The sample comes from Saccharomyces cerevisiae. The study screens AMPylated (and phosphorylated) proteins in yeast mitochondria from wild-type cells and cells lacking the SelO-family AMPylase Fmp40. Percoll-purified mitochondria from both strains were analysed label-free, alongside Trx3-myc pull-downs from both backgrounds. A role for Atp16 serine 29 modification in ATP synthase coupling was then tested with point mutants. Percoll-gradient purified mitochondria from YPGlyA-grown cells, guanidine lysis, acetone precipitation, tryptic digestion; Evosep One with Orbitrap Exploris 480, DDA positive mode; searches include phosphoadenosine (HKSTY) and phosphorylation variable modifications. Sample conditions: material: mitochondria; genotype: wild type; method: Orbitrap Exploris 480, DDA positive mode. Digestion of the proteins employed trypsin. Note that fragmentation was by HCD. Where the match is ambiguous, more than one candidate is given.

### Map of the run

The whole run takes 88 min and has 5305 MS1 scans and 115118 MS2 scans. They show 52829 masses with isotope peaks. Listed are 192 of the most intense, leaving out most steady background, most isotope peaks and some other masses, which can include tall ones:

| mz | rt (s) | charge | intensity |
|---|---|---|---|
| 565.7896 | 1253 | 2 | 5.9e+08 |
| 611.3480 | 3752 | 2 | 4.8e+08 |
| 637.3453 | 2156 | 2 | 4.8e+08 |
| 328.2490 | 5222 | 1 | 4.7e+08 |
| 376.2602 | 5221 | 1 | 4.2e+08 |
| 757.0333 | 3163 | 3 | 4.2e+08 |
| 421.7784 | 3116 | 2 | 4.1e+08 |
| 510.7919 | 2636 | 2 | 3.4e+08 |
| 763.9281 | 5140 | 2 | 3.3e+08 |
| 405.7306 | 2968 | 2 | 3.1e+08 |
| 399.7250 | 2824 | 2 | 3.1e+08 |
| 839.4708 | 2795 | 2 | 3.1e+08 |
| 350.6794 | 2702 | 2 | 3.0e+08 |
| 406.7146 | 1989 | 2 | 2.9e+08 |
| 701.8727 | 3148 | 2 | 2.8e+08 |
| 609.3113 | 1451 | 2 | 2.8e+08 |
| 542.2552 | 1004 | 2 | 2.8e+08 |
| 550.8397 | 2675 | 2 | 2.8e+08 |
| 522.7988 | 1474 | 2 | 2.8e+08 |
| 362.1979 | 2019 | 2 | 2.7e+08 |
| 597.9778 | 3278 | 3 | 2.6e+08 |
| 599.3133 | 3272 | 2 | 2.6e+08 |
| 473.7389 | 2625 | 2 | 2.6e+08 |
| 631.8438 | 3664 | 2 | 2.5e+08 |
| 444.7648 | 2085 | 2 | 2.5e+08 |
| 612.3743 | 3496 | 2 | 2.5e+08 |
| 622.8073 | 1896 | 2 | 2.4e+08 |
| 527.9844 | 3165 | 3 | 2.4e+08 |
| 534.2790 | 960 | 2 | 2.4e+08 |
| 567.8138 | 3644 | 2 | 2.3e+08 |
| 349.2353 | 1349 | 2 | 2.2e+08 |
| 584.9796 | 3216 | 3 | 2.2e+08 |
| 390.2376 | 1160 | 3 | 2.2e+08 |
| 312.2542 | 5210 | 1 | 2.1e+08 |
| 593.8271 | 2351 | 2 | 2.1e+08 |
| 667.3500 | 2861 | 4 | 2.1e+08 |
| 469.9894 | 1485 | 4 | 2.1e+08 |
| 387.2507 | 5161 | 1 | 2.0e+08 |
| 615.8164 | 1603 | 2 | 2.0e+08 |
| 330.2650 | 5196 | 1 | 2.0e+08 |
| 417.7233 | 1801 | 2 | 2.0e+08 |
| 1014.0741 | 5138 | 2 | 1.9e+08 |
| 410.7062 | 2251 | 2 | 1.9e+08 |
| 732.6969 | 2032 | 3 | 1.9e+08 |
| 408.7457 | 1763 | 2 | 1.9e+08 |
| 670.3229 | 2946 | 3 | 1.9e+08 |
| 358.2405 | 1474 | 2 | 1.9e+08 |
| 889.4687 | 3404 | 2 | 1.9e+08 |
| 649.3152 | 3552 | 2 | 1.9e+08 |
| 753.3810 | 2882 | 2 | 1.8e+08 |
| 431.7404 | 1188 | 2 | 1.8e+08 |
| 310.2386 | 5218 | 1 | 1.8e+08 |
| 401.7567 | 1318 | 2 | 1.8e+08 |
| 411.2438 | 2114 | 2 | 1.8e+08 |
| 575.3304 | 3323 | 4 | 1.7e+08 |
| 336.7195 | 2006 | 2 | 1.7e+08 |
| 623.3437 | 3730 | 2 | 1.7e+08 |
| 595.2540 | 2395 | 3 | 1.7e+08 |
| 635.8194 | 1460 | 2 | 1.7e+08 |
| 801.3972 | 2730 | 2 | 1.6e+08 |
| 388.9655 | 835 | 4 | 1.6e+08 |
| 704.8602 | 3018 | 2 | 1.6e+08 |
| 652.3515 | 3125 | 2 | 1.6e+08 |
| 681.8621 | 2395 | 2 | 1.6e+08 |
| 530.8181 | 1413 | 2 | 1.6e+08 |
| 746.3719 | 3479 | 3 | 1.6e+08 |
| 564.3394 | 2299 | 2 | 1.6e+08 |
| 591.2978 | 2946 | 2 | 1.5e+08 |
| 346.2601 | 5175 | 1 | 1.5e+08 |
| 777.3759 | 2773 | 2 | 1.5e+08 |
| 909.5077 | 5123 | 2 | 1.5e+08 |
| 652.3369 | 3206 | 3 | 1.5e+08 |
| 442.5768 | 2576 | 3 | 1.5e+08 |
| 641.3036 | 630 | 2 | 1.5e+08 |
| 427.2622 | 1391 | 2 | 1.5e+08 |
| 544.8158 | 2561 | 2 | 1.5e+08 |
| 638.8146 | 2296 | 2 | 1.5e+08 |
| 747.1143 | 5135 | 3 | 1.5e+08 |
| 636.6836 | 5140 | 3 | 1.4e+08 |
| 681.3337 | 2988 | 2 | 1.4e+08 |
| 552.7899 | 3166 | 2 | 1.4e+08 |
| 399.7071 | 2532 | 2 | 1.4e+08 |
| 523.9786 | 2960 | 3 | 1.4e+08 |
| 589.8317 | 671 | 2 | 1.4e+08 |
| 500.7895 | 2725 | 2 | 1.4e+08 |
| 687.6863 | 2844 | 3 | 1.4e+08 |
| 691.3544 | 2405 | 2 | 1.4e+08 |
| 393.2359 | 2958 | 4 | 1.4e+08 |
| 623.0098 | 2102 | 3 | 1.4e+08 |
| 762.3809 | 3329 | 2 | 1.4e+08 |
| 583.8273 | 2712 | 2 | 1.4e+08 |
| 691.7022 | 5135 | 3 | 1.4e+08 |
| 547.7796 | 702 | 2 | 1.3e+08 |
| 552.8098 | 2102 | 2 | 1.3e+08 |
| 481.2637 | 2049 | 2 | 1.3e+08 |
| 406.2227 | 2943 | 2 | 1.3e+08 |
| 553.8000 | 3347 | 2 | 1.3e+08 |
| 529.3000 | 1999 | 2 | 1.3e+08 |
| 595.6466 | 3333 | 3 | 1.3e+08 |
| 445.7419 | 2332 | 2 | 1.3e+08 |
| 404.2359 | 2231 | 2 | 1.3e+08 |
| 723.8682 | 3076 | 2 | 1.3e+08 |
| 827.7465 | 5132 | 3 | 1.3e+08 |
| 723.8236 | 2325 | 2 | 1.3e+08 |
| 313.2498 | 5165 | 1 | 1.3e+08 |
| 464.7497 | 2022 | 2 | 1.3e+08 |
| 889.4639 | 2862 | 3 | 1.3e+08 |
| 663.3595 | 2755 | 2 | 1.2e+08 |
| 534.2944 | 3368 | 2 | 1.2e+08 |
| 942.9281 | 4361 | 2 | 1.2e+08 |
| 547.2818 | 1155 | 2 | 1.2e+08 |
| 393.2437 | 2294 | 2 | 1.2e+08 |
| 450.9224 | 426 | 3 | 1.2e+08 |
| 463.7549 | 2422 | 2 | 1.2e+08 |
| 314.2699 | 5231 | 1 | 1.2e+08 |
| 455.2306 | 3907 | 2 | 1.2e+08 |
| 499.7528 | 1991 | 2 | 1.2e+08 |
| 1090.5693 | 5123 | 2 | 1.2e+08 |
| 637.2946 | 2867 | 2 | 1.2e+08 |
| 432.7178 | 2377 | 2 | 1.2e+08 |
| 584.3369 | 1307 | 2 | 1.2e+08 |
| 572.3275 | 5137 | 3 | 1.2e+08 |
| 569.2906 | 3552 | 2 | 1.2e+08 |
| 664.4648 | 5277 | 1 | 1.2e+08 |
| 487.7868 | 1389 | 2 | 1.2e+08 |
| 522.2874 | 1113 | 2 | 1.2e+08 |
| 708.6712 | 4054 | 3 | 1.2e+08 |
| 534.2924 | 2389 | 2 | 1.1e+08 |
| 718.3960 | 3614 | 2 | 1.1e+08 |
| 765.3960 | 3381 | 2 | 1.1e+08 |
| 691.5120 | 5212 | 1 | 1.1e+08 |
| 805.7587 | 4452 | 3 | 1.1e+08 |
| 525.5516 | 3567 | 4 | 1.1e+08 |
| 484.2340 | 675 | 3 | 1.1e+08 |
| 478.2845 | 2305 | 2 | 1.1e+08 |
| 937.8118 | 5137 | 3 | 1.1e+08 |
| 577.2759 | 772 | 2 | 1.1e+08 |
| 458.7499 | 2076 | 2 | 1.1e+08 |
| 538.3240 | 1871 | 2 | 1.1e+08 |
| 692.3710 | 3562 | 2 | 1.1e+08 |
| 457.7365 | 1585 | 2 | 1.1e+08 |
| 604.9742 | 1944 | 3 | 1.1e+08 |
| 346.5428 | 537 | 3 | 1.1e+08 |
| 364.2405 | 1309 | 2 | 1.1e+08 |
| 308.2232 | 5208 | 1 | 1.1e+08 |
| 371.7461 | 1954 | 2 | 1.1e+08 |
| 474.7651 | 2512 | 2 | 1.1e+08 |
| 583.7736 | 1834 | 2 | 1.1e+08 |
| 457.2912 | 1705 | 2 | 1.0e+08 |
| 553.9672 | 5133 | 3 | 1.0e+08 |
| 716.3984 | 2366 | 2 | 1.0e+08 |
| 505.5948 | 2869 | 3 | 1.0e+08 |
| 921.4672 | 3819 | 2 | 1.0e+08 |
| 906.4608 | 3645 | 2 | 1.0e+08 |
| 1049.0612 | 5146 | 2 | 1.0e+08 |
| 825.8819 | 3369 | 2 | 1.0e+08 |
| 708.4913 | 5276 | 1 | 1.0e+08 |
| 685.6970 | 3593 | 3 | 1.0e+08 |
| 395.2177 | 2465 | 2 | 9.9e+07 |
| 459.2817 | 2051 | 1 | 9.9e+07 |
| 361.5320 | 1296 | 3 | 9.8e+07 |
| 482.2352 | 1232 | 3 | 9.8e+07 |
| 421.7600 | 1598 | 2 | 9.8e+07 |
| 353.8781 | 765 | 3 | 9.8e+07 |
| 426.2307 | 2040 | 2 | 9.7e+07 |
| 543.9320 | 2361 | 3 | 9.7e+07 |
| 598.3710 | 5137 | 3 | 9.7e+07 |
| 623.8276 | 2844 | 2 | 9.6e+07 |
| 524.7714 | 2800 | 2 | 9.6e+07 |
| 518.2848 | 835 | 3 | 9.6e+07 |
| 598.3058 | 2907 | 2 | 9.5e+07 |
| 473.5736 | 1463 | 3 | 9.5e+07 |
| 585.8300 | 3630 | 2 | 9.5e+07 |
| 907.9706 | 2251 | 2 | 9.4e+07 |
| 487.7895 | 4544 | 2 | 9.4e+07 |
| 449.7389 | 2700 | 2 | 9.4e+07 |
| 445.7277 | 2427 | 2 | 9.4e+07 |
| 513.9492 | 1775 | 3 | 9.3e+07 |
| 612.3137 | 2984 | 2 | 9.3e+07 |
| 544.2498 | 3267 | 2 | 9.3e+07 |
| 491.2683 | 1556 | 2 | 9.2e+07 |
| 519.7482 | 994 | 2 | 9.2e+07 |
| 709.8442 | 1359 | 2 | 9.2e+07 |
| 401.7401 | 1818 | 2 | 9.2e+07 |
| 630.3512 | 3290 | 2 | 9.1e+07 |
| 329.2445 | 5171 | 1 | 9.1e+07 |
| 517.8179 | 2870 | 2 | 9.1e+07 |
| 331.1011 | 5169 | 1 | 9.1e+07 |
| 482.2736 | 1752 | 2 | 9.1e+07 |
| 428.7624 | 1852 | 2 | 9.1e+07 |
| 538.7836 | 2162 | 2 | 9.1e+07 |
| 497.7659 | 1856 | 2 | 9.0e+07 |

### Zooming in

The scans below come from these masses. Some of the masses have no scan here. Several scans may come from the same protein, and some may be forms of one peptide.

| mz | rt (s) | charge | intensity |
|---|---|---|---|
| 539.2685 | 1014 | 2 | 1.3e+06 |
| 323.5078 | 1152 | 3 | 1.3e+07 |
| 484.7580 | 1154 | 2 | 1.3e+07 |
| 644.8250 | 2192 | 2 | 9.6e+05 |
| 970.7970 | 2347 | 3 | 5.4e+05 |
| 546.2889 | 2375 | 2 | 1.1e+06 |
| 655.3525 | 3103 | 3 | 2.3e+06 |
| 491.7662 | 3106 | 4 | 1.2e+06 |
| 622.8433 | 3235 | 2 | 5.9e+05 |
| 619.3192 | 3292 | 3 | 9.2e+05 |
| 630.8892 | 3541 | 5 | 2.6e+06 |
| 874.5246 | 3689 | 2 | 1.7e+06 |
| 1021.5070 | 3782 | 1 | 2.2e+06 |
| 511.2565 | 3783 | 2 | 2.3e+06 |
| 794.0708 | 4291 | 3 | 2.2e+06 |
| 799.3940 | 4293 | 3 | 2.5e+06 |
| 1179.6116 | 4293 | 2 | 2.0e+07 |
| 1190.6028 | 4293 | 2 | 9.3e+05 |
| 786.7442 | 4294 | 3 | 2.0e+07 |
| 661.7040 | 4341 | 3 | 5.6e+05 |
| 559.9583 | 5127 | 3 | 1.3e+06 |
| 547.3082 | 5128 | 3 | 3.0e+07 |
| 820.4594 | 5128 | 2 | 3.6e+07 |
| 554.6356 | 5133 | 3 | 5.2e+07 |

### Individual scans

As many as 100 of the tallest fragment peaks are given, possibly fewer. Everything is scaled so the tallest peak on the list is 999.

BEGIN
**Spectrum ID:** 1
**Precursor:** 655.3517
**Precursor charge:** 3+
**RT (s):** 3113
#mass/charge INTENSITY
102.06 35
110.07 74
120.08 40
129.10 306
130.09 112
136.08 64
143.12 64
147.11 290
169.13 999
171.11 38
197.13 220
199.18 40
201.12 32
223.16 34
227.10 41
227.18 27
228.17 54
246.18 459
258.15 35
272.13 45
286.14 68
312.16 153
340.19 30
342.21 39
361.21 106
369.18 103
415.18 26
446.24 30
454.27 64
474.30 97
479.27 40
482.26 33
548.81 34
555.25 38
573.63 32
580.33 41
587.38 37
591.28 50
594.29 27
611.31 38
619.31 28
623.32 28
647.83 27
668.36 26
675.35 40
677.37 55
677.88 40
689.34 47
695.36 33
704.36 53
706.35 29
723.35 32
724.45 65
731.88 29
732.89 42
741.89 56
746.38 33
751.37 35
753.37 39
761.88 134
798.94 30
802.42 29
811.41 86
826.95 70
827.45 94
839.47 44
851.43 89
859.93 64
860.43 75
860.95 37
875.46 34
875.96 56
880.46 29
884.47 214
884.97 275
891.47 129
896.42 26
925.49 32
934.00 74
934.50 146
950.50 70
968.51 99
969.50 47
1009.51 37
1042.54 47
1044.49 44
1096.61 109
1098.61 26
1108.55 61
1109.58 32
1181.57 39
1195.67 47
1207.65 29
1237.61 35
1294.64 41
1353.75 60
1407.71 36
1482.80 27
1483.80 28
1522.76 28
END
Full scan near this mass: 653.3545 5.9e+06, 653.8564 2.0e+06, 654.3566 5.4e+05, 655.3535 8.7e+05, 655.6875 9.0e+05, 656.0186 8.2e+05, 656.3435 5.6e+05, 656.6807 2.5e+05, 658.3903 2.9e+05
Peak labels:
* 102.06 = imm(E)
* 110.07 = imm(H)
* 129.10 = y1-H2O
* 130.09 = y1-NH3
* 143.12 = int(GL-CO)
* 147.11 = y1
* 169.13 = a2
* 171.11 = int(GL)
* 197.13 = b2
* 199.18 = int(IL-CO)
* 201.12 = int(TV)
* 227.18 = int(IL)
* 228.17 = y2-H2O
* 246.18 = y2
* 258.15 = int(KE)
* 272.13 = int(VDG)
* 286.14 = int(DGL)
* 312.16 = b3
* 361.21 = y3
* 369.18 = b4
* 415.18 = int(DGLE)
* 454.27 = a5
* 474.30 = y4
* 479.27 = int(DHIL)
* 482.26 = b5
* 548.81 = y9(2+)
* 587.38 = y5
* 611.31 = b6
* 677.37 = y12(2+)
* 689.34 = b13(2+)
* 724.45 = y6
* 732.89 = y13-H2O(2+)
* 741.89 = y13(2+)
* 751.37 = b8-H2O
* 802.42 = b15(2+)
* 826.95 = y15(2+)
* 827.45 = y15(2+)+i
* 839.47 = y7
* 851.43 = b16-NH3(2+)
* 859.93 = b16(2+)
* 860.43 = b16(2+)+i
* 875.46 = y16-H2O(2+)
* 875.96 = y16-NH3(2+)
* 884.47 = y16(2+)
* 884.97 = y16(2+)+i
* 925.49 = y17-NH3(2+)
* 934.00 = y17(2+)
* 934.50 = y17(2+)+i
* 950.50 = y8-H2O
* 968.51 = y8
* 1096.61 = y9
* 1108.55 = b11-NH3
* 1195.67 = y10
* 1353.75 = y12
* 1482.80 = y13
* 1483.80 = y13+i
Peptide: PVDGLEGTVKEDHILDVK, near certain, 99%
From: Dihydrolipoyl dehydrogenase, mitochondrial (LPD1, P09624)

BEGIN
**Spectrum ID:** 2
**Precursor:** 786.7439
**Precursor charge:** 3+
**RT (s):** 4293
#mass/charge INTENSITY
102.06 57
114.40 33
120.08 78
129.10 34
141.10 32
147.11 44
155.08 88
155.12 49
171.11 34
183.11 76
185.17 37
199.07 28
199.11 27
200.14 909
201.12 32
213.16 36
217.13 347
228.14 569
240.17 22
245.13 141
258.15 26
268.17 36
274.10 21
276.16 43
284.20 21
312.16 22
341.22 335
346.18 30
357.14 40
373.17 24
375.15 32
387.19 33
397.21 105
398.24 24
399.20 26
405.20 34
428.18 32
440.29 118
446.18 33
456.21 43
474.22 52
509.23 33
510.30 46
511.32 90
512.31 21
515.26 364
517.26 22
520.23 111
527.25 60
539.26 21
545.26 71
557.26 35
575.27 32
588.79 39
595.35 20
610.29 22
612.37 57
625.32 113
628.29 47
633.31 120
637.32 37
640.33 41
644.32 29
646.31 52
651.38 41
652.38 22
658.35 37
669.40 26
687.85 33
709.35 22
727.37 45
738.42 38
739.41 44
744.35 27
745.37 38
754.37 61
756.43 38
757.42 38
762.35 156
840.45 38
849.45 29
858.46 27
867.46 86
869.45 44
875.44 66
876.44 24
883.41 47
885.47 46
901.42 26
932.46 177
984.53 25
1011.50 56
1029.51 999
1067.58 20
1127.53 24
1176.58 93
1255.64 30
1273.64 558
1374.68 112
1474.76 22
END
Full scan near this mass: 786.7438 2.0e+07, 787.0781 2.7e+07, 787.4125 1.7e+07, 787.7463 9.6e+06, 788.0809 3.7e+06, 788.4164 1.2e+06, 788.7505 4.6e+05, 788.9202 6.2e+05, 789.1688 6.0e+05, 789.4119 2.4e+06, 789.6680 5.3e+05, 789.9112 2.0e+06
Peak labels:
* 102.06 = imm(E)
* 120.08 = imm(F)
* 129.10 = y1-H2O
* 147.11 = y1
* 155.08 = int(PG)
* 171.11 = int(VA)
* 183.11 = int(VT-H2O)
* 185.17 = int(IV-CO)
* 199.11 = int(TP)
* 200.14 = a2
* 201.12 = int(VT)
* 213.16 = int(IV)
* 217.13 = int(PF-CO)
* 228.14 = b2
* 245.13 = int(PF)
* 258.15 = y2-H2O
* 268.17 = int(PGI)
* 274.10 = int(GSE)
* 276.16 = y2
* 284.20 = int(IVA)
* 341.22 = b3
* 346.18 = int(TPF)
* 373.17 = int(GSEV)
* 375.15 = int(TGSE)
* 387.19 = y3-H2O
* 397.21 = int(PGIE)
* 399.20 = int(PFPG)
* 405.20 = y3
* 440.29 = b4
* 511.32 = b5
* 515.26 = y9(2+)
* 520.23 = y4
* 588.79 = y10(2+)
* 595.35 = b6-NH3
* 612.37 = b6
* 625.32 = int(PGIEID)
* 633.31 = y5
* 637.32 = y11(2+)
* 651.38 = b7-H2O
* 669.40 = b7
* 687.85 = y12(2+)
* 738.42 = b8-H2O
* 739.41 = b8-NH3
* 756.43 = b8
* 762.35 = y6
* 867.46 = b9-H2O
* 875.44 = y7
* 885.47 = b9
* 932.46 = y8
* 984.53 = b10
* 1011.50 = y9-H2O
* 1029.51 = y9
* 1067.58 = b11-H2O
* 1176.58 = y10
* 1273.64 = y11
* 1374.68 = y12
Peptide: NIIVATGSEVTPFPGIEIDEEK, near certain, 99%
From: Dihydrolipoyl dehydrogenase, mitochondrial (LPD1, P09624)

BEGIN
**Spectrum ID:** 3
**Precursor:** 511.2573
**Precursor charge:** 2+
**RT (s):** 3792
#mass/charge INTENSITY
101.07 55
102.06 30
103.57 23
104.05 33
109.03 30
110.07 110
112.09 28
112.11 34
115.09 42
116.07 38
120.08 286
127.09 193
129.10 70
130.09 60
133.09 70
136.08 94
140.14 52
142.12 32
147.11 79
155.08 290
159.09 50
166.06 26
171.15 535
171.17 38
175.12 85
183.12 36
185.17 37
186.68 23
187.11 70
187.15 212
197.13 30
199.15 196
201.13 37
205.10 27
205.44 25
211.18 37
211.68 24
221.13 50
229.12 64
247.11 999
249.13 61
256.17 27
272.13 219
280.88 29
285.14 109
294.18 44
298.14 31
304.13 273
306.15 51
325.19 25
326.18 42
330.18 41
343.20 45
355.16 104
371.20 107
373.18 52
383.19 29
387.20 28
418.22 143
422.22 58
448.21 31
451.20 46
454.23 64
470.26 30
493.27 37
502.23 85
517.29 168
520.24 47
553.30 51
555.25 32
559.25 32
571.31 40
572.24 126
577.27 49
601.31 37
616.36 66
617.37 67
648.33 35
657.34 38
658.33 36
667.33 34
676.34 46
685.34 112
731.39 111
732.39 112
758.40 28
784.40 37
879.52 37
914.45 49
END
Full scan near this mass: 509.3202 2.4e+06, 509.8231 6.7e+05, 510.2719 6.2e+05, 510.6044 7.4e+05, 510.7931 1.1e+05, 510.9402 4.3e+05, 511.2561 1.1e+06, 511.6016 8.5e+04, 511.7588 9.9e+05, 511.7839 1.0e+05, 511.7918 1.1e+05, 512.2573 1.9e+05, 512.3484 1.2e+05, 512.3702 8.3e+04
Peak labels:
* 104.05 = imm(M)
* 120.08 = imm(F)
* 171.15 = a2
* 199.15 = b2
* 247.11 = y2
* 256.17 = b3
* 272.13 = int(VGD)
* 304.13 = y3
* 306.15 = int(TFG)
* 343.20 = a4
* 371.20 = b4
* 373.18 = int(GDVT)
* 451.20 = y4
* 470.26 = b5
* 553.30 = b6-H2O
Peptide: VVGDVTFGPM, near certain, 99%
From: Dihydrolipoyl dehydrogenase, mitochondrial (LPD1, P09624)

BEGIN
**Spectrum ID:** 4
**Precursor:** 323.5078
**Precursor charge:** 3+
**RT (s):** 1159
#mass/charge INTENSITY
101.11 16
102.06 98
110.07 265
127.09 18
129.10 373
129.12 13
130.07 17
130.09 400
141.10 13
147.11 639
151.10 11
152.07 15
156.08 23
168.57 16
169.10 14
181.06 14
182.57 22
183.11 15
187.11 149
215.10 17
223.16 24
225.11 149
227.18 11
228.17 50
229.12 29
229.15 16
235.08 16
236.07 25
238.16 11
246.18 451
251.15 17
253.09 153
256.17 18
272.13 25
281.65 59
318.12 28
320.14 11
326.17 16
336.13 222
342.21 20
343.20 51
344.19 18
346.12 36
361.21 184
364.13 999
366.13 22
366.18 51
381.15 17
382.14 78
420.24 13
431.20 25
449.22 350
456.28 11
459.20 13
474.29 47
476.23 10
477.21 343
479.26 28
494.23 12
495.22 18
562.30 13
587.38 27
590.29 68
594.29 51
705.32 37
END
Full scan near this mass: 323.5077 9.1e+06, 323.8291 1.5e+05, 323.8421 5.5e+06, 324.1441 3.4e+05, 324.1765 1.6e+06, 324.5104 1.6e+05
Compared with scan 1, the neutral mass is about 995.53 Da lighter. Shared peaks include that scan's y1, y2, y3, y4 and y5.
Peak labels:
* 101.11 = imm(K)
* 102.06 = a1
* 110.07 = imm(H)
* 129.10 = y1-H2O
* 130.09 = y1-NH3
* 147.11 = y1
* 182.57 = b3-H2O(2+)
* 187.11 = int(DV-CO)
* 215.10 = int(DV)
* 223.16 = int(HI-CO)
* 227.18 = int(IL)
* 228.17 = y2-H2O
* 229.12 = int(LD)
* 229.15 = y2-NH3
* 246.18 = y2
* 251.15 = int(HI)
* 253.09 = int(DH)
* 342.21 = int(ILD)
* 343.20 = y3-H2O
* 344.19 = y3-NH3
* 361.21 = y3
* 364.13 = b3-H2O
* 366.18 = int(DHI)
* 382.14 = b3
* 420.24 = y7(2+)
* 456.28 = y4-H2O
* 474.29 = y4
* 477.21 = b4-H2O
* 479.26 = int(DHIL)
* 495.22 = b4
* 587.38 = y5
* 590.29 = b5-H2O
* 705.32 = b6-H2O
Peptide: EDHILDVK, near certain, 99%
From: Dihydrolipoyl dehydrogenase, mitochondrial (LPD1, P09624)

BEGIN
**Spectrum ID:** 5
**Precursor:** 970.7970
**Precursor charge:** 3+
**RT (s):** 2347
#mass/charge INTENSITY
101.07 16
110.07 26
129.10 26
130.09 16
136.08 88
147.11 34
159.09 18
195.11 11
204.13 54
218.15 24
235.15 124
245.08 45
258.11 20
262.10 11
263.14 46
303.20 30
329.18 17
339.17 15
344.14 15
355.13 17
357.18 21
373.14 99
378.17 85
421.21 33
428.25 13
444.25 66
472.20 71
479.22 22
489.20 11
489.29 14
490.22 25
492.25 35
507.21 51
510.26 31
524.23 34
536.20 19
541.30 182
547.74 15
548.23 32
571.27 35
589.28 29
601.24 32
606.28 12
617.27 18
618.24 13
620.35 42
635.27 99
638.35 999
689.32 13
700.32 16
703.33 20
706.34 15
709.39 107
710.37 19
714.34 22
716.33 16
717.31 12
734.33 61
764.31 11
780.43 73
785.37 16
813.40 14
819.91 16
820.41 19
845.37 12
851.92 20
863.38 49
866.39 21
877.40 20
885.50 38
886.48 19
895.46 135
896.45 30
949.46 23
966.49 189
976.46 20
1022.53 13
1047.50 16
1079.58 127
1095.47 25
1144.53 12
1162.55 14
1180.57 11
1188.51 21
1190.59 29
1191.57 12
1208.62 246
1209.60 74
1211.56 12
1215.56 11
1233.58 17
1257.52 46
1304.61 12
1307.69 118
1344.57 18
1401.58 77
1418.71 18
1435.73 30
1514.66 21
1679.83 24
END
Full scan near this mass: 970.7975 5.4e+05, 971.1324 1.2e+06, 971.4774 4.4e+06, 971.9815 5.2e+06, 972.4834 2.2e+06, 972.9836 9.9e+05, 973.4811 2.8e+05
Peak labels:
* 110.07 = imm(H)
* 129.10 = y1-H2O
* 130.09 = y1-NH3
* 136.08 = imm(Y)
* 147.11 = y1
* 159.09 = imm(W)
* 204.13 = y2
* 303.20 = y3
* 472.20 = b5-H2O
* 489.29 = y4
* 490.22 = b5
* 548.23 = b10(2+)
* 571.27 = b6-H2O
* 589.28 = b6
* 703.33 = b7
* 851.92 = y15(2+)
* 866.39 = b8
* 885.50 = y8
* 949.46 = prec-CH4SO(3+)
* 1022.53 = y9
* 1095.47 = b10
* 1211.56 = b22(2+)
* 1304.61 = b23(2+)
Peptide: TGHGHVNYNN(+0.98)IPSVM(+15.99)YSHPEVAWVGK, likely, 65%; alternatively TGHGHVNYN(+0.98)NIPSVM(+15.99)YSHPEVAWVGK, long shot, 25%
From: Dihydrolipoyl dehydrogenase, mitochondrial (LPD1, P09624)

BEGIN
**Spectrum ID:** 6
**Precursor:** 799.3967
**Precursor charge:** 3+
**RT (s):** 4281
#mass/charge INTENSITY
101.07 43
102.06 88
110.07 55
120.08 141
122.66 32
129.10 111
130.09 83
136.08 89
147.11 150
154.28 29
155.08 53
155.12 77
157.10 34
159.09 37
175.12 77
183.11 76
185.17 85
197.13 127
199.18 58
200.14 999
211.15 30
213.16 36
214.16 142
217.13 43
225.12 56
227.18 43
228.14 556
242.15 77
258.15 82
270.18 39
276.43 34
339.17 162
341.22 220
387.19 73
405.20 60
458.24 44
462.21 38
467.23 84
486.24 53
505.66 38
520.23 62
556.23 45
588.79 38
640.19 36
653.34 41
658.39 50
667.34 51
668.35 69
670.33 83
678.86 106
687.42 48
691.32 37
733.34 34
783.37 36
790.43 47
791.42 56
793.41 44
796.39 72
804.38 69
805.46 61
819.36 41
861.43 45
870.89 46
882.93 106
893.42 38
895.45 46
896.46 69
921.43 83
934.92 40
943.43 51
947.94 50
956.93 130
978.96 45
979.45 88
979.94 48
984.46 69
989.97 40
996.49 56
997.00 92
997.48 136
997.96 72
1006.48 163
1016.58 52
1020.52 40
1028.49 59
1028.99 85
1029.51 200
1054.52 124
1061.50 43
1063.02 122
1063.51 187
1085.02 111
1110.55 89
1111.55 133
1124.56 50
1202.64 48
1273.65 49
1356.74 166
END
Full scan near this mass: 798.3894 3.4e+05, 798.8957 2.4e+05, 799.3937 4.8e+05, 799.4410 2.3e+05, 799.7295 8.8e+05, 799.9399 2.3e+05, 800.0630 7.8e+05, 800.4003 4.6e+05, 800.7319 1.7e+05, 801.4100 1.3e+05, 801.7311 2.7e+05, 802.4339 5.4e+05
Peak labels:
* 102.06 = imm(E)
* 120.08 = imm(F)
* 129.10 = y1-H2O
* 130.09 = y1-NH3
* 147.11 = y1
* 200.14 = a2
* 228.14 = b2
* 258.15 = y2-H2O
* 341.22 = b3
* 387.19 = y3-H2O
* 405.20 = y3
* 520.23 = y4
* 588.79 = y10(2+)
* 793.41 = prec-H2O(3+)
* 934.92 = y17-NH3(2+)
* 943.43 = y17(2+)
* 978.96 = y18(2+)
* 979.45 = y18(2+)+i
* 1028.49 = y19(2+)
* 1028.99 = y19(2+)+i
* 1029.51 = y9
* 1085.02 = y20(2+)
* 1273.65 = y11
Peptide: NIIVATGSEVTPFPGIEIDEEK plus a potassium ion in place of a proton (+37.956 Da), site not determined, toss-up, 40%
From: Dihydrolipoyl dehydrogenase, mitochondrial (LPD1, P09624), if the peptide is right

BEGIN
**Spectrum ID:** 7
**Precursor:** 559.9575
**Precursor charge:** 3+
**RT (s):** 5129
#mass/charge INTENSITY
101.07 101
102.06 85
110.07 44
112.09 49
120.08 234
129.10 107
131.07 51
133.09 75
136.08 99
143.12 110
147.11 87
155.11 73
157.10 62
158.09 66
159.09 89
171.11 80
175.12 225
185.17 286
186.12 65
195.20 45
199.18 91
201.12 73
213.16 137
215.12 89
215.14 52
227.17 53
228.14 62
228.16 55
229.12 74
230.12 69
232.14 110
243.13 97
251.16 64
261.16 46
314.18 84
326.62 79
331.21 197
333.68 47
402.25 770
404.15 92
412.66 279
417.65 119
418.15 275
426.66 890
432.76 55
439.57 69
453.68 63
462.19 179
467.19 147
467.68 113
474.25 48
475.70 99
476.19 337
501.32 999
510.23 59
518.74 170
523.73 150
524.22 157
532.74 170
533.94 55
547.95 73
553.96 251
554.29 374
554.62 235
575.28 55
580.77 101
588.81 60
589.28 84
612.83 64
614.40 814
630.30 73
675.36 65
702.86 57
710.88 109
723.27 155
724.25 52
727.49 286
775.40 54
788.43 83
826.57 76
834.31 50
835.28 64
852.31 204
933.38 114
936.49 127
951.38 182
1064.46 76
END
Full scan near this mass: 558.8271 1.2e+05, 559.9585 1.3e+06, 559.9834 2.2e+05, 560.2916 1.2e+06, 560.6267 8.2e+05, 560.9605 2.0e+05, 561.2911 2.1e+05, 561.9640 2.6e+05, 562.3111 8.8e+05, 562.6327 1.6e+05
Peak labels:
* 101.07 = a1
* 102.06 = imm(E)
* 112.09 = imm(R-NH3)
* 129.10 = int(VG-CO)
* 143.12 = int(VA-CO)
* 157.10 = int(VG)
* 158.09 = y1-NH3
* 171.11 = int(VA)
* 175.12 = y1
* 185.17 = int(VL-CO)
* 199.18 = int(LL-CO)
* 201.12 = int(EV-CO)
* 213.16 = int(VL)
* 215.12 = y2-NH3
* 227.17 = int(LL)
* 228.14 = int(NL)
* 229.12 = int(EV)
* 230.12 = a2
* 232.14 = y2
* 251.16 = y5(2+)
* 314.18 = y3-NH3
* 331.21 = y3
* 402.25 = y4
* 474.25 = y13(3+)
* 501.32 = y5
* 553.96 = prec-H2O(3+)
* 554.29 = prec-H2O(3+)+i
* 614.40 = y6
* 710.88 = y13(2+)
* 723.27 = b6
* 727.49 = y7
* 775.40 = y14(2+)
* 835.28 = b7-NH3
* 852.31 = b7
* 951.38 = b8
* 1064.46 = b9
Peptide: QENLEAEVLLVAVGR, carrying a calcium ion in place of two protons (+37.947 Da) at an undetermined site, very likely, 90%
From: Dihydrolipoyl dehydrogenase, mitochondrial (LPD1, P09624)

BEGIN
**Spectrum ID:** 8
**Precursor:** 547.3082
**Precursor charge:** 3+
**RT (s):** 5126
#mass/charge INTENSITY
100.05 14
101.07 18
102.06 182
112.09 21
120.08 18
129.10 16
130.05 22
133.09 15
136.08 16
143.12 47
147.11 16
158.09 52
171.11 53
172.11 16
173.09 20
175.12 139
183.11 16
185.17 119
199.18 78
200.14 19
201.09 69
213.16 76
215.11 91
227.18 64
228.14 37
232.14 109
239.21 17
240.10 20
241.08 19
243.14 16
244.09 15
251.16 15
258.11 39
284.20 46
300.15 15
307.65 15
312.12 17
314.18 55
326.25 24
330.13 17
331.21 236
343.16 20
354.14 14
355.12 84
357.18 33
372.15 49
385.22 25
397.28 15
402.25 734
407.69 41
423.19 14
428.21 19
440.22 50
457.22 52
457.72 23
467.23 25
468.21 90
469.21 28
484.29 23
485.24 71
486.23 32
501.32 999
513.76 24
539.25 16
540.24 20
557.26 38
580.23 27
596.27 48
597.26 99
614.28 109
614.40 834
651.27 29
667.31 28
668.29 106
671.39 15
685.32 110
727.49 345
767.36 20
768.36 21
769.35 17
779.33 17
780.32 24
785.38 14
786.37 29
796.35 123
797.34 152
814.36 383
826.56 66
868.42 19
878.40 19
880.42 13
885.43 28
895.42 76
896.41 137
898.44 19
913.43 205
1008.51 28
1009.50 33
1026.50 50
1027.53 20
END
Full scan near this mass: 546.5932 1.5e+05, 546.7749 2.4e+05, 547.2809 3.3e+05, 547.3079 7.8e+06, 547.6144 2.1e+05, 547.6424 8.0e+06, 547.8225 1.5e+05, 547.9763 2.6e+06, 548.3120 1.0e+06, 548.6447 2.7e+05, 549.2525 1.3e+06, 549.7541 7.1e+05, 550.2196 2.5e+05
Compared with scan 7, the neutral mass is about 37.95 Da lighter. Recurring here: scan 7's y1, y2, y3, y4, y5, y5(2+), y6 and y7. Shifted by that mass: that scan's b6 to 685.32, b7 to 814.36, b8 to 913.43.
Peak labels:
* 101.07 = a1
* 102.06 = imm(E)
* 112.09 = imm(R-NH3)
* 143.12 = int(VA-CO)
* 158.09 = y1-NH3
* 171.11 = int(VA)
* 173.09 = int(EA-CO)
* 175.12 = y1
* 185.17 = int(VL-CO)
* 199.18 = int(LL-CO)
* 200.14 = int(NL-CO)
* 201.09 = int(EA)
* 213.16 = int(VL)
* 215.11 = y2-NH3
* 227.18 = int(LL)
* 228.14 = int(NL)
* 232.14 = y2
* 240.10 = b2-H2O
* 241.08 = b2-NH3
* 243.14 = int(LE)
* 244.09 = int(EN)
* 251.16 = y5(2+)
* 258.11 = b2
* 284.20 = int(LVA)
* 300.15 = int(AEV)
* 312.12 = int(EAE-H2O)
* 314.18 = y3-NH3
* 326.25 = int(VLL)
* 330.13 = int(EAE)
* 331.21 = y3
* 354.14 = b3-H2O
* 355.12 = b3-NH3
* 357.18 = int(ENL)
* 372.15 = b3
* 385.22 = y4-NH3
* 397.28 = int(LLVA)
* 402.25 = y4
* 428.21 = int(NLEA)
* 467.23 = b4-H2O
* 468.21 = b4-NH3
* 484.29 = y5-NH3
* 485.24 = b4
* 501.32 = y5
* 596.27 = b5-H2O
* 597.26 = b5-NH3
* 614.28 = b5
* 614.40 = y6
* 667.31 = b6-H2O
* 668.29 = b6-NH3
* 685.32 = b6
* 727.49 = y7
* 786.37 = a7
* 796.35 = b7-H2O
* 797.34 = b7-NH3
* 814.36 = b7
* 826.56 = y8
* 885.43 = a8
* 895.42 = b8-H2O
* 896.41 = b8-NH3
* 913.43 = b8
* 1008.51 = b9-H2O
* 1009.50 = b9-NH3
Peptide: QENLEAEVLLVAVGR, near certain, 99%
From: Dihydrolipoyl dehydrogenase, mitochondrial (LPD1, P09624)

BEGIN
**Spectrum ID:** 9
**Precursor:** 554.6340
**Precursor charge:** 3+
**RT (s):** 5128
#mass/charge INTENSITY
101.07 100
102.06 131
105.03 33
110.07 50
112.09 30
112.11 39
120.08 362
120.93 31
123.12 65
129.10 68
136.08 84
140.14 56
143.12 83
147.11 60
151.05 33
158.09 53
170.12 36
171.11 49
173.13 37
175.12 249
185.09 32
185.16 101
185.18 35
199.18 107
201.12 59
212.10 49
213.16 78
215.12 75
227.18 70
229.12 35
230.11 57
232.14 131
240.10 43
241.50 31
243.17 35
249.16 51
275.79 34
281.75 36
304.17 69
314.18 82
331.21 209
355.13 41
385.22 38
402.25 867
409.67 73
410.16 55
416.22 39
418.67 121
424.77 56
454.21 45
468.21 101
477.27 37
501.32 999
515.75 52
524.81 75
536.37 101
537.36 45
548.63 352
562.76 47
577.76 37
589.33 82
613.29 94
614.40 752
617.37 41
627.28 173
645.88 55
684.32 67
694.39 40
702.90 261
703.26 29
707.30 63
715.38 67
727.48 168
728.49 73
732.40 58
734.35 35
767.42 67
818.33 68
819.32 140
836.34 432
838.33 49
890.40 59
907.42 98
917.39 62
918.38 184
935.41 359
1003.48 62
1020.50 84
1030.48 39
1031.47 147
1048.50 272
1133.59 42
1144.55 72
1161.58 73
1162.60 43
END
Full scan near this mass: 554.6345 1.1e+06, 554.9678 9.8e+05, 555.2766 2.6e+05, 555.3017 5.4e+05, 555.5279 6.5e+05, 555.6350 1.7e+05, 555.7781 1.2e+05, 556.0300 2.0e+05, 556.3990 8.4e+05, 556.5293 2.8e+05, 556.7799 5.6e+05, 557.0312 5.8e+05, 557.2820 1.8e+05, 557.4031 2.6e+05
Relative to scan 8, this peptide measures about 21.98 Da heavier. Recurring here: scan 8's y1, y2, y3, y4, y5, y6 and y7. Moved by the same mass: scan 8's b7 to 836.34, b8 to 935.41.
Peak labels:
* 101.07 = a1
* 102.06 = imm(E)
* 112.09 = imm(R-NH3)
* 143.12 = int(VA-CO)
* 158.09 = y1-NH3
* 171.11 = int(VA)
* 175.12 = y1
* 185.16 = int(VL-CO)
* 199.18 = int(LL-CO)
* 213.16 = int(VL)
* 215.12 = y2-NH3
* 227.18 = int(LL)
* 230.11 = a2
* 232.14 = y2
* 240.10 = b2-H2O
* 314.18 = y3-NH3
* 331.21 = y3
* 355.13 = b3-NH3
* 385.22 = y4-NH3
* 402.25 = y4
* 468.21 = b4-NH3
* 477.27 = int(E(+21.98)VLL)
* 501.32 = y5
* 524.81 = y10(2+)
* 548.63 = prec-H2O(3+)
* 589.33 = y11(2+)
* 614.40 = y6
* 645.88 = y12(2+)
* 694.39 = y13-NH3(2+)
* 702.90 = y13(2+)
* 727.48 = y7
* 767.42 = y14(2+)
* 818.33 = b7-H2O
* 819.32 = b7-NH3
* 836.34 = b7
* 907.42 = a8
* 917.39 = b8-H2O
* 918.38 = b8-NH3
* 935.41 = b8
* 1020.50 = a9
* 1030.48 = b9-H2O
* 1031.47 = b9-NH3
* 1048.50 = b9
* 1133.59 = a10
* 1144.55 = b10-NH3
* 1161.58 = b10
Peptide: QENLEAEVLLVAVGR + a sodium ion in place of a proton (+21.982 Da) (site open), very likely, 90%
From: Dihydrolipoyl dehydrogenase, mitochondrial (LPD1, P09624)

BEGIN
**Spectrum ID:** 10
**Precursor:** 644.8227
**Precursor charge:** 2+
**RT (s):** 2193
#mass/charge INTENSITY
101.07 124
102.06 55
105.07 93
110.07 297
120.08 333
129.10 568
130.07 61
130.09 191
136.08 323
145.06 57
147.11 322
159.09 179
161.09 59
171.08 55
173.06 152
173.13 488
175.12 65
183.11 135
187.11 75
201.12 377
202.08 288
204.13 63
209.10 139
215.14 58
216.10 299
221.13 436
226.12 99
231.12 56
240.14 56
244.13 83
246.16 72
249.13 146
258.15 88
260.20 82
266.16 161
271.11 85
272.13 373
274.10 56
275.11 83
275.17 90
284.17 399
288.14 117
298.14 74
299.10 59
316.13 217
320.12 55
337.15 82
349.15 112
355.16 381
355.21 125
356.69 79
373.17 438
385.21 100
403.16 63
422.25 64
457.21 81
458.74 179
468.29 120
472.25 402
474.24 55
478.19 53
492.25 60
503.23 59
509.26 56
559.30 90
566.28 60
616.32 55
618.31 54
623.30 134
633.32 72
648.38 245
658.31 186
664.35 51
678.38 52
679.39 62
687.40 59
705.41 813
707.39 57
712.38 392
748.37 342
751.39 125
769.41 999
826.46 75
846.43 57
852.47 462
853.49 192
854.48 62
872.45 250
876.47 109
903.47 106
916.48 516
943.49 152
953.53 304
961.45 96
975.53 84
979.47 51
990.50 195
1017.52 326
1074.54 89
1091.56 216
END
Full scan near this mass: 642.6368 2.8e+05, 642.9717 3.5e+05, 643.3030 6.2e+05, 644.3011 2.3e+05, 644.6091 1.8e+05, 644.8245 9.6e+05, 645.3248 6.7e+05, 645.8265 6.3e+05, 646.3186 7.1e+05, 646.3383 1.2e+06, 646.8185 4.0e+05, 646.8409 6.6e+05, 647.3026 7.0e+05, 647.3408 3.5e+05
Peak labels:
* 110.07 = imm(H)
* 120.08 = imm(F)
* 129.10 = y1-H2O
* 130.09 = y1-NH3
* 145.06 = a2
* 147.11 = y1
* 173.06 = b2
* 244.13 = a3
* 266.16 = y2-H2O
* 272.13 = b3
* 284.17 = y2
* 355.16 = b4-H2O
* 355.21 = y3
* 356.69 = y6(2+)
* 373.17 = b4
* 385.21 = y7(2+)
* 458.74 = y8(2+)
* 468.29 = y4
* 509.26 = y9(2+)
* 566.28 = int(PM(+15.99)LAH)
* 616.32 = y11(2+)
* 648.38 = y6-CH4SO
* 705.41 = y7-CH4SO
* 712.38 = y6
* 769.41 = y7
* 852.47 = y8-CH4SO
* 916.48 = y8
* 953.53 = y9-CH4SO
* 1017.52 = y9
Peptide: GDVTFGPM(+15.99)LAHK, near certain, 99%
From: Dihydrolipoyl dehydrogenase, mitochondrial (LPD1, P09624)

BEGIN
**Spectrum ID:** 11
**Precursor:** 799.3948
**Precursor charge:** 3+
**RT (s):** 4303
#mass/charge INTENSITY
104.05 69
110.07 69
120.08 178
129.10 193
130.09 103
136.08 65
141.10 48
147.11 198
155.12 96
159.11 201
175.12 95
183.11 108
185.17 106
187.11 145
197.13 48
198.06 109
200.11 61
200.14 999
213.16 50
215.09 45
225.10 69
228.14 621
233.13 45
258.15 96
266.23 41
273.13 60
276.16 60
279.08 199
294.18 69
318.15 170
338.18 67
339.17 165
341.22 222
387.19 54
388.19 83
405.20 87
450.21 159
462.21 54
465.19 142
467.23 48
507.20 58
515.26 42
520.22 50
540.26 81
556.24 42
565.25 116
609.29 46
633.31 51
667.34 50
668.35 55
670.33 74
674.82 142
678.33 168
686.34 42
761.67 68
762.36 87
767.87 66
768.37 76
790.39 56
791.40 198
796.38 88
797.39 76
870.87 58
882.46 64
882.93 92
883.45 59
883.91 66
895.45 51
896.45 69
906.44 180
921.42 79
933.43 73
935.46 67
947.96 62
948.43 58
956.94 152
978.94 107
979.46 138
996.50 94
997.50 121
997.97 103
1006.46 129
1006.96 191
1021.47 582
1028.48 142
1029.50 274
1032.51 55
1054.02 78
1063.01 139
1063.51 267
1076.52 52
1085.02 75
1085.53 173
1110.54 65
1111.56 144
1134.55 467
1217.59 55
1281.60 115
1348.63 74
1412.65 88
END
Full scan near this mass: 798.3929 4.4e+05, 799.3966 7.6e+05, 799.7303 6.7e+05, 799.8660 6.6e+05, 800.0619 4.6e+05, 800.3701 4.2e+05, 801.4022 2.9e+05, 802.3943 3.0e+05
Peak labels:
* 120.08 = imm(F)
* 129.10 = y1-H2O
* 130.09 = y1-NH3
* 147.11 = y1
* 200.14 = a2
* 228.14 = b2
* 258.15 = y2-H2O
* 276.16 = y2
* 341.22 = b3
* 387.19 = y3-H2O
* 405.20 = y3
* 515.26 = y9(2+)
* 520.22 = y4
* 633.31 = y5
* 762.36 = y6
* 883.91 = y16-H2O(2+)
* 978.94 = y18(2+)
* 1028.48 = y19(2+)
* 1029.50 = y9
* 1076.52 = y20-NH3(2+)
* 1085.02 = y20(2+)
* 1085.53 = y20(2+)+i
Peptide: NIIVATGSEVTPFPGIEIDEEK with a potassium ion in place of a proton (+37.956 Da); the site is not settled, toss-up, 40%
From: Dihydrolipoyl dehydrogenase, mitochondrial (LPD1, P09624), if the peptide is right

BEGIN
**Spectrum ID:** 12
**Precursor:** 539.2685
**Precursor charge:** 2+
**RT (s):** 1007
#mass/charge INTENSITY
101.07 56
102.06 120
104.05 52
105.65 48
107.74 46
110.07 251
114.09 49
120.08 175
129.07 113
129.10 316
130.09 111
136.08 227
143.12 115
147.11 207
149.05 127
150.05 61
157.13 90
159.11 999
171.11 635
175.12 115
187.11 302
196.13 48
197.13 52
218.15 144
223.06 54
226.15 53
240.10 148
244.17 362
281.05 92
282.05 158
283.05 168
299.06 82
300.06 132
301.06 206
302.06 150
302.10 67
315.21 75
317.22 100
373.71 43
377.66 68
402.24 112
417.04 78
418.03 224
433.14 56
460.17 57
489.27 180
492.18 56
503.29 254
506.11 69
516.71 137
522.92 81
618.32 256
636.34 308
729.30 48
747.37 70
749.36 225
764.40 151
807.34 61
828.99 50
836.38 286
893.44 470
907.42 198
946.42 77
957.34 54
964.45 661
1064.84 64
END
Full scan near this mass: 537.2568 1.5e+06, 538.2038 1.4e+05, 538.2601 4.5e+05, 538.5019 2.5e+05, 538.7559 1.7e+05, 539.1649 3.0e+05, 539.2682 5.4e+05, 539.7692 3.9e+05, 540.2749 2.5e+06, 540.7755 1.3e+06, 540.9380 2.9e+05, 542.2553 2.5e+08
Peak labels:
* 102.06 = imm(E)
* 104.05 = imm(M)
* 129.10 = y1-H2O
* 130.09 = y1-NH3
* 143.12 = a2
* 147.11 = y1
* 171.11 = b2
* 218.15 = y2
* 302.10 = int(DGE)
* 317.22 = y3
* 433.14 = int(MDGE)
* 503.29 = y5
* 618.32 = y6
* 749.36 = y7
* 836.38 = y8
* 907.42 = y9
* 946.42 = y10-H2O
* 964.45 = y10
Peptide: IGASMDGEVAK, near certain, 99%
From: Dihydrolipoyl dehydrogenase, mitochondrial (LPD1, P09624)

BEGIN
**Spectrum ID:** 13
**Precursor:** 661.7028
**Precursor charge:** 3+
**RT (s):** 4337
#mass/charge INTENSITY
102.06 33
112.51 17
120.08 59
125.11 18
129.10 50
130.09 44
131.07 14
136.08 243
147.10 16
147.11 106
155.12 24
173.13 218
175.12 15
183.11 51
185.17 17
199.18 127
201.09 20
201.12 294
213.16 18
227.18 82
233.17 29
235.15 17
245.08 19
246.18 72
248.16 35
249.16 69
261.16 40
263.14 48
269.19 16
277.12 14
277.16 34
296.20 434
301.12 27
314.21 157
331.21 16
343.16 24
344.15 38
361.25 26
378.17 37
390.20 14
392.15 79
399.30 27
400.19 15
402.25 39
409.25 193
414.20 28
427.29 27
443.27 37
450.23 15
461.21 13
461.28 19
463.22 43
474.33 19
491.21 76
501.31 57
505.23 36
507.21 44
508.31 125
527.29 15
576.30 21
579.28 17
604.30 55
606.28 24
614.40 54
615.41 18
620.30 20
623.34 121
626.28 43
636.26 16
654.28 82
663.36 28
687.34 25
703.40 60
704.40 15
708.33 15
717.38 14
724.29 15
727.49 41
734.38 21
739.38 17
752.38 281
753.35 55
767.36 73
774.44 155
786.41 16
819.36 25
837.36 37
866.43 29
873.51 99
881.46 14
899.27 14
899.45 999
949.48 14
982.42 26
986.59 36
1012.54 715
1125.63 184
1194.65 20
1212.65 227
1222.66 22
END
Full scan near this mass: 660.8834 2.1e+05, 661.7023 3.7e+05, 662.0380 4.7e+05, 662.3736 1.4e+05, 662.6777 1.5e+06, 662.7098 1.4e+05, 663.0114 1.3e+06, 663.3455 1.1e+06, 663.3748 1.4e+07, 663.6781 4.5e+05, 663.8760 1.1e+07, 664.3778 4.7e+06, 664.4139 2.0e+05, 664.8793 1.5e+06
Compared with scan 8, the neutral mass is about 343.18 Da heavier. Shared peaks include that scan's y1, y3, y4, y5, y6 and y7.
Peak labels:
* 102.06 = imm(E)
* 175.12 = y1
* 331.21 = y3
* 402.25 = y4
* 501.31 = y5
* 579.28 = b10(2+)
* 614.40 = y6
* 620.30 = b11-NH3(2+)
* 727.49 = y7
Peptide: TNKQENLEAEVLLVAVGR, very likely, 85%
From: Dihydrolipoyl dehydrogenase, mitochondrial (LPD1, P09624)

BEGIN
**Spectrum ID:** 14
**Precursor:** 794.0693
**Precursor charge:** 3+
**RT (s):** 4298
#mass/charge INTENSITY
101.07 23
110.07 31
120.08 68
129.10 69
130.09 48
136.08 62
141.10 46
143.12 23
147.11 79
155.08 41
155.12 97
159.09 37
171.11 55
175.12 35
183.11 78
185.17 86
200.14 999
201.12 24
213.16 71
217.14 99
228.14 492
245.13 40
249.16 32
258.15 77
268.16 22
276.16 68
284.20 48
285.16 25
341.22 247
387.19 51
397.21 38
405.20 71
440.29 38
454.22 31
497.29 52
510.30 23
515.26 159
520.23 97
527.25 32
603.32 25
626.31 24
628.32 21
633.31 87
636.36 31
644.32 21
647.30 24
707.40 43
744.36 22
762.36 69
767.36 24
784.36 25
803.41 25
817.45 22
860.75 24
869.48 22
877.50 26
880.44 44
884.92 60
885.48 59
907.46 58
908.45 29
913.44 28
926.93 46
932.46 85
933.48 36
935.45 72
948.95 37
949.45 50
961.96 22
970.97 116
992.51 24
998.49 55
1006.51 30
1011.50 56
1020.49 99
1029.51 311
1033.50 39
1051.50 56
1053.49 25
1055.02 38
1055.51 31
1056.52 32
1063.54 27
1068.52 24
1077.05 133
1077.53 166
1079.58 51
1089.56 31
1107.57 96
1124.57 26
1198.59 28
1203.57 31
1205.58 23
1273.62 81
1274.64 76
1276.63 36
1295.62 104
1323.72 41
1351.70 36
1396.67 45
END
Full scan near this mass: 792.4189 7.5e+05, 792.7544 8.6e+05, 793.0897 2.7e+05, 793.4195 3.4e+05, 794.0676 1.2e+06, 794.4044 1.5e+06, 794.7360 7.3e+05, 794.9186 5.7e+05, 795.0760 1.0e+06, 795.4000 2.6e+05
Against scan 2, the neutral mass is about 21.98 Da heavier. Shared peaks include that scan's y3, y4, y5, y6, y8, y9, y9(2+) and y11. Moved by the same mass: scan 2's b9 to 907.46, b10 to 1006.51.
Peak labels:
* 120.08 = imm(F)
* 129.10 = y1-H2O
* 130.09 = y1-NH3
* 143.12 = int(VA-CO)
* 147.11 = y1
* 155.08 = int(PG)
* 171.11 = int(VA)
* 183.11 = int(VT-H2O)
* 185.17 = int(IV-CO)
* 200.14 = a2
* 201.12 = int(VT)
* 213.16 = int(IV)
* 217.14 = int(PF-CO)
* 228.14 = b2
* 245.13 = int(PF)
* 258.15 = y2-H2O
* 268.16 = int(PGI)
* 276.16 = y2
* 284.20 = int(IVA)
* 341.22 = b3
* 387.19 = y3-H2O
* 397.21 = int(PGIE)
* 405.20 = y3
* 440.29 = b4
* 510.30 = int(PGIEI)
* 515.26 = y9(2+)
* 520.23 = y4
* 628.32 = y11-H2O(2+)
* 633.31 = y5
* 762.36 = y6
* 884.92 = y16(2+)
* 907.46 = b9
* 926.93 = y17-NH3(2+)
* 932.46 = y8
* 935.45 = y17(2+)
* 961.96 = y18-H2O(2+)
* 970.97 = y18(2+)
* 1006.51 = b10
* 1011.50 = y9-H2O
* 1020.49 = y19(2+)
* 1029.51 = y9
* 1068.52 = y20-NH3(2+)
* 1077.05 = y20(2+)
* 1089.56 = b11-H2O
* 1107.57 = b11
* 1124.57 = y21-H2O(2+)
* 1273.62 = y11
* 1351.70 = b13
Peptide: NIIVATGSEVTPFPGIEIDEEK with a sodium ion in place of a proton (+21.982 Da) (unlocalised), very likely, 90%
From: Dihydrolipoyl dehydrogenase, mitochondrial (LPD1, P09624)

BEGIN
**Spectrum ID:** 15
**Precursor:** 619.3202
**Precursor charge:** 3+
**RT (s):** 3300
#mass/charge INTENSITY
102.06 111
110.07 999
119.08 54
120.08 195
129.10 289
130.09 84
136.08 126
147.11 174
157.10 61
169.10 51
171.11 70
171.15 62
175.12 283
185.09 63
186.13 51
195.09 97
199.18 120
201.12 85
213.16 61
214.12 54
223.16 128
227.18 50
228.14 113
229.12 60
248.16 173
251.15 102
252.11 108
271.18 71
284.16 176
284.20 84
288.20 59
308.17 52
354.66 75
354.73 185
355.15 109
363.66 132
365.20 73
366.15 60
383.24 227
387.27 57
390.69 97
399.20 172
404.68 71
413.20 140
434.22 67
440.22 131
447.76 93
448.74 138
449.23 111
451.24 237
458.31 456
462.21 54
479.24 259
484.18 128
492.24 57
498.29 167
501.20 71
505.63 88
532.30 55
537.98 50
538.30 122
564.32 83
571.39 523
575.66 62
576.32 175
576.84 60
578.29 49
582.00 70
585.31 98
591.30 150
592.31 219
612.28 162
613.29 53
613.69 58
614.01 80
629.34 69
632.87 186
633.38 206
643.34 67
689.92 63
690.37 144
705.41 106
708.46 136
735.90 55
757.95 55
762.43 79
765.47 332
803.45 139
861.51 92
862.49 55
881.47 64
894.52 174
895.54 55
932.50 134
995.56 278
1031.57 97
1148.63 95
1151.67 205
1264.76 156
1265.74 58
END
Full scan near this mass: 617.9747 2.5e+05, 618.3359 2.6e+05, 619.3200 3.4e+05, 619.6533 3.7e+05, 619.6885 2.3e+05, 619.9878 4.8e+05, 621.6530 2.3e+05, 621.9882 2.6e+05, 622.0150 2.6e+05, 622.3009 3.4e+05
Peak labels:
* 102.06 = imm(E)
* 129.10 = y1-H2O
* 130.09 = y1-NH3
* 147.11 = y1
* 248.16 = y2
* 354.66 = b6-H2O(2+)
* 355.15 = b6-NH3(2+)
* 363.66 = b6(2+)
* 404.68 = b7-NH3(2+)
* 413.20 = b7(2+)
* 484.18 = b4
* 492.24 = y4
* 591.30 = y5
* 612.28 = b5
* 690.37 = y6
* 735.90 = y13-NH3(2+)
* 803.45 = y7
* 932.50 = y8
* 1031.57 = y9
Peptide: RN(-17.03)DDKNVVEIVVEDTK, toss-up, 55%; alternatively RNDDKN(-17.03)VVEIVVEDTK, long shot, 10%
From: Dihydrolipoyl dehydrogenase, mitochondrial (LPD1, P09624), if the peptide is right

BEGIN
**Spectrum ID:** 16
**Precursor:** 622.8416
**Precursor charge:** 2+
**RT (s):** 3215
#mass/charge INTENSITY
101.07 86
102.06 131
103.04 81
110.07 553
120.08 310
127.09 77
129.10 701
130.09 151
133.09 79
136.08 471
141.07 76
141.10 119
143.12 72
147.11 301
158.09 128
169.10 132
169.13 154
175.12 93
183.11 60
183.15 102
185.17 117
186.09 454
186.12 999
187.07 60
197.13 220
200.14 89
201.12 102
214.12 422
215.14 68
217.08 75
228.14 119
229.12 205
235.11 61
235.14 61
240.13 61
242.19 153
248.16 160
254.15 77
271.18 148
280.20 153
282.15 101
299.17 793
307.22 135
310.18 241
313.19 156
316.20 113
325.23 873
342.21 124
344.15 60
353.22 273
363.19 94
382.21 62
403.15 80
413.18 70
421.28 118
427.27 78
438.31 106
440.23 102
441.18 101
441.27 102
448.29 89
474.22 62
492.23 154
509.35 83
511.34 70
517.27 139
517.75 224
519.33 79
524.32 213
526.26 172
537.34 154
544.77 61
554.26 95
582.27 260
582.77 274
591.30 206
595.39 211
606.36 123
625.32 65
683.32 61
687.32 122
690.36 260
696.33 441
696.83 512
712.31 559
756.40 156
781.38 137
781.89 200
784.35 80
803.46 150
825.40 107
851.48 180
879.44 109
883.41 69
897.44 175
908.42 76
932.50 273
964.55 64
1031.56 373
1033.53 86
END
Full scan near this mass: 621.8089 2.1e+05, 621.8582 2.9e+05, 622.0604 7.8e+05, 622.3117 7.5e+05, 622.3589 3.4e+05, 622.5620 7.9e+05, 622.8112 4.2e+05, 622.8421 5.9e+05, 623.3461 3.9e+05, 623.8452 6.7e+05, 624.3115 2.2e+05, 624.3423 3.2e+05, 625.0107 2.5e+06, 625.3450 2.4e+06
Peak labels:
* 102.06 = imm(E)
* 129.10 = y1-H2O
* 130.09 = y1-NH3
* 147.11 = y1
* 186.12 = a2
* 214.12 = b2
* 248.16 = y2
* 313.19 = b3
* 342.21 = int(VEI)
* 344.15 = int(VED)
* 363.19 = y3
* 441.27 = int(VVEI)
* 474.22 = y4-H2O
* 492.23 = y4
* 591.30 = y5
* 690.36 = y6
* 803.46 = y7
* 932.50 = y8
* 1031.56 = y9
Peptide: NVVEIVVEDTK, near certain, 99%
From: Dihydrolipoyl dehydrogenase, mitochondrial (LPD1, P09624)

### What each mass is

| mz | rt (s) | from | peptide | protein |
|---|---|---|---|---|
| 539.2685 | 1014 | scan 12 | IGASMDGEVAK | LPD1 |
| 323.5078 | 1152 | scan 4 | EDHILDVK | LPD1 |
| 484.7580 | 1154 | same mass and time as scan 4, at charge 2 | EDHILDVK | LPD1 |
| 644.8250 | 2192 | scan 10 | GDVTFGPM(+15.99)LAHK | LPD1 |
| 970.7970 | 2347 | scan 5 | TGHGHVNYNN(+0.98)IPSVM(+15.99)YSHPEVAWVGK (site uncertain) | LPD1 |
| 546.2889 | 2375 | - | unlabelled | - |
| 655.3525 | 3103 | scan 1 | PVDGLEGTVKEDHILDVK | LPD1 |
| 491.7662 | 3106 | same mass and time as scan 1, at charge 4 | PVDGLEGTVKEDHILDVK | LPD1 |
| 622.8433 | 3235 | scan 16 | NVVEIVVEDTK | LPD1 |
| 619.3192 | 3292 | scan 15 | RN(-17.03)DDKNVVEIVVEDTK (uncertain) | LPD1, if the peptide is right |
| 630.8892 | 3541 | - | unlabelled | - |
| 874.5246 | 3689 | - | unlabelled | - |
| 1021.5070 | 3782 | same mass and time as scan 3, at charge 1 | VVGDVTFGPM | LPD1 |
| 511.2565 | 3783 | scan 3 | VVGDVTFGPM | LPD1 |
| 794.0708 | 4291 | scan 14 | NIIVATGSEVTPFPGIEIDEEK + a sodium ion in place of a proton (+21.982 Da) (site open) | LPD1 |
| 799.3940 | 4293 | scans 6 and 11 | NIIVATGSEVTPFPGIEIDEEK with a potassium ion in place of a proton (+37.956 Da) (unlocalised) (only a guess) | LPD1, if the peptide is right |
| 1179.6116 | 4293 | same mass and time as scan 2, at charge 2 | NIIVATGSEVTPFPGIEIDEEK | LPD1 |
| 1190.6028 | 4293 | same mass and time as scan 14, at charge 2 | NIIVATGSEVTPFPGIEIDEEK plus a sodium ion in place of a proton (+21.982 Da), site not determined | LPD1 |
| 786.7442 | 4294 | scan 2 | NIIVATGSEVTPFPGIEIDEEK | LPD1 |
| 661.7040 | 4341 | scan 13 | TNKQENLEAEVLLVAVGR | LPD1 |
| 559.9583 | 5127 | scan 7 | QENLEAEVLLVAVGR with a calcium ion in place of two protons (+37.947 Da); the site is not settled | LPD1 |
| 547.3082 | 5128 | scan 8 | QENLEAEVLLVAVGR | LPD1 |
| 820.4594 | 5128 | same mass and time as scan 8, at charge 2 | QENLEAEVLLVAVGR | LPD1 |
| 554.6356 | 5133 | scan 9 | QENLEAEVLLVAVGR, carrying a sodium ion in place of a proton (+21.982 Da) at an undetermined site | LPD1 |

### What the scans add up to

- Scans 1, 2, 3, 4, 5, 7, 8, 9, 10, 12, 13, 14 and 16: 10 peptides of Dihydrolipoyl dehydrogenase, mitochondrial (LPD1, P09624). These scans cover residues 151-190, 239-249, 278-306, 343-356 and 370-395 of its 499 residues. Scans 6, 11 and 15 may belong here too.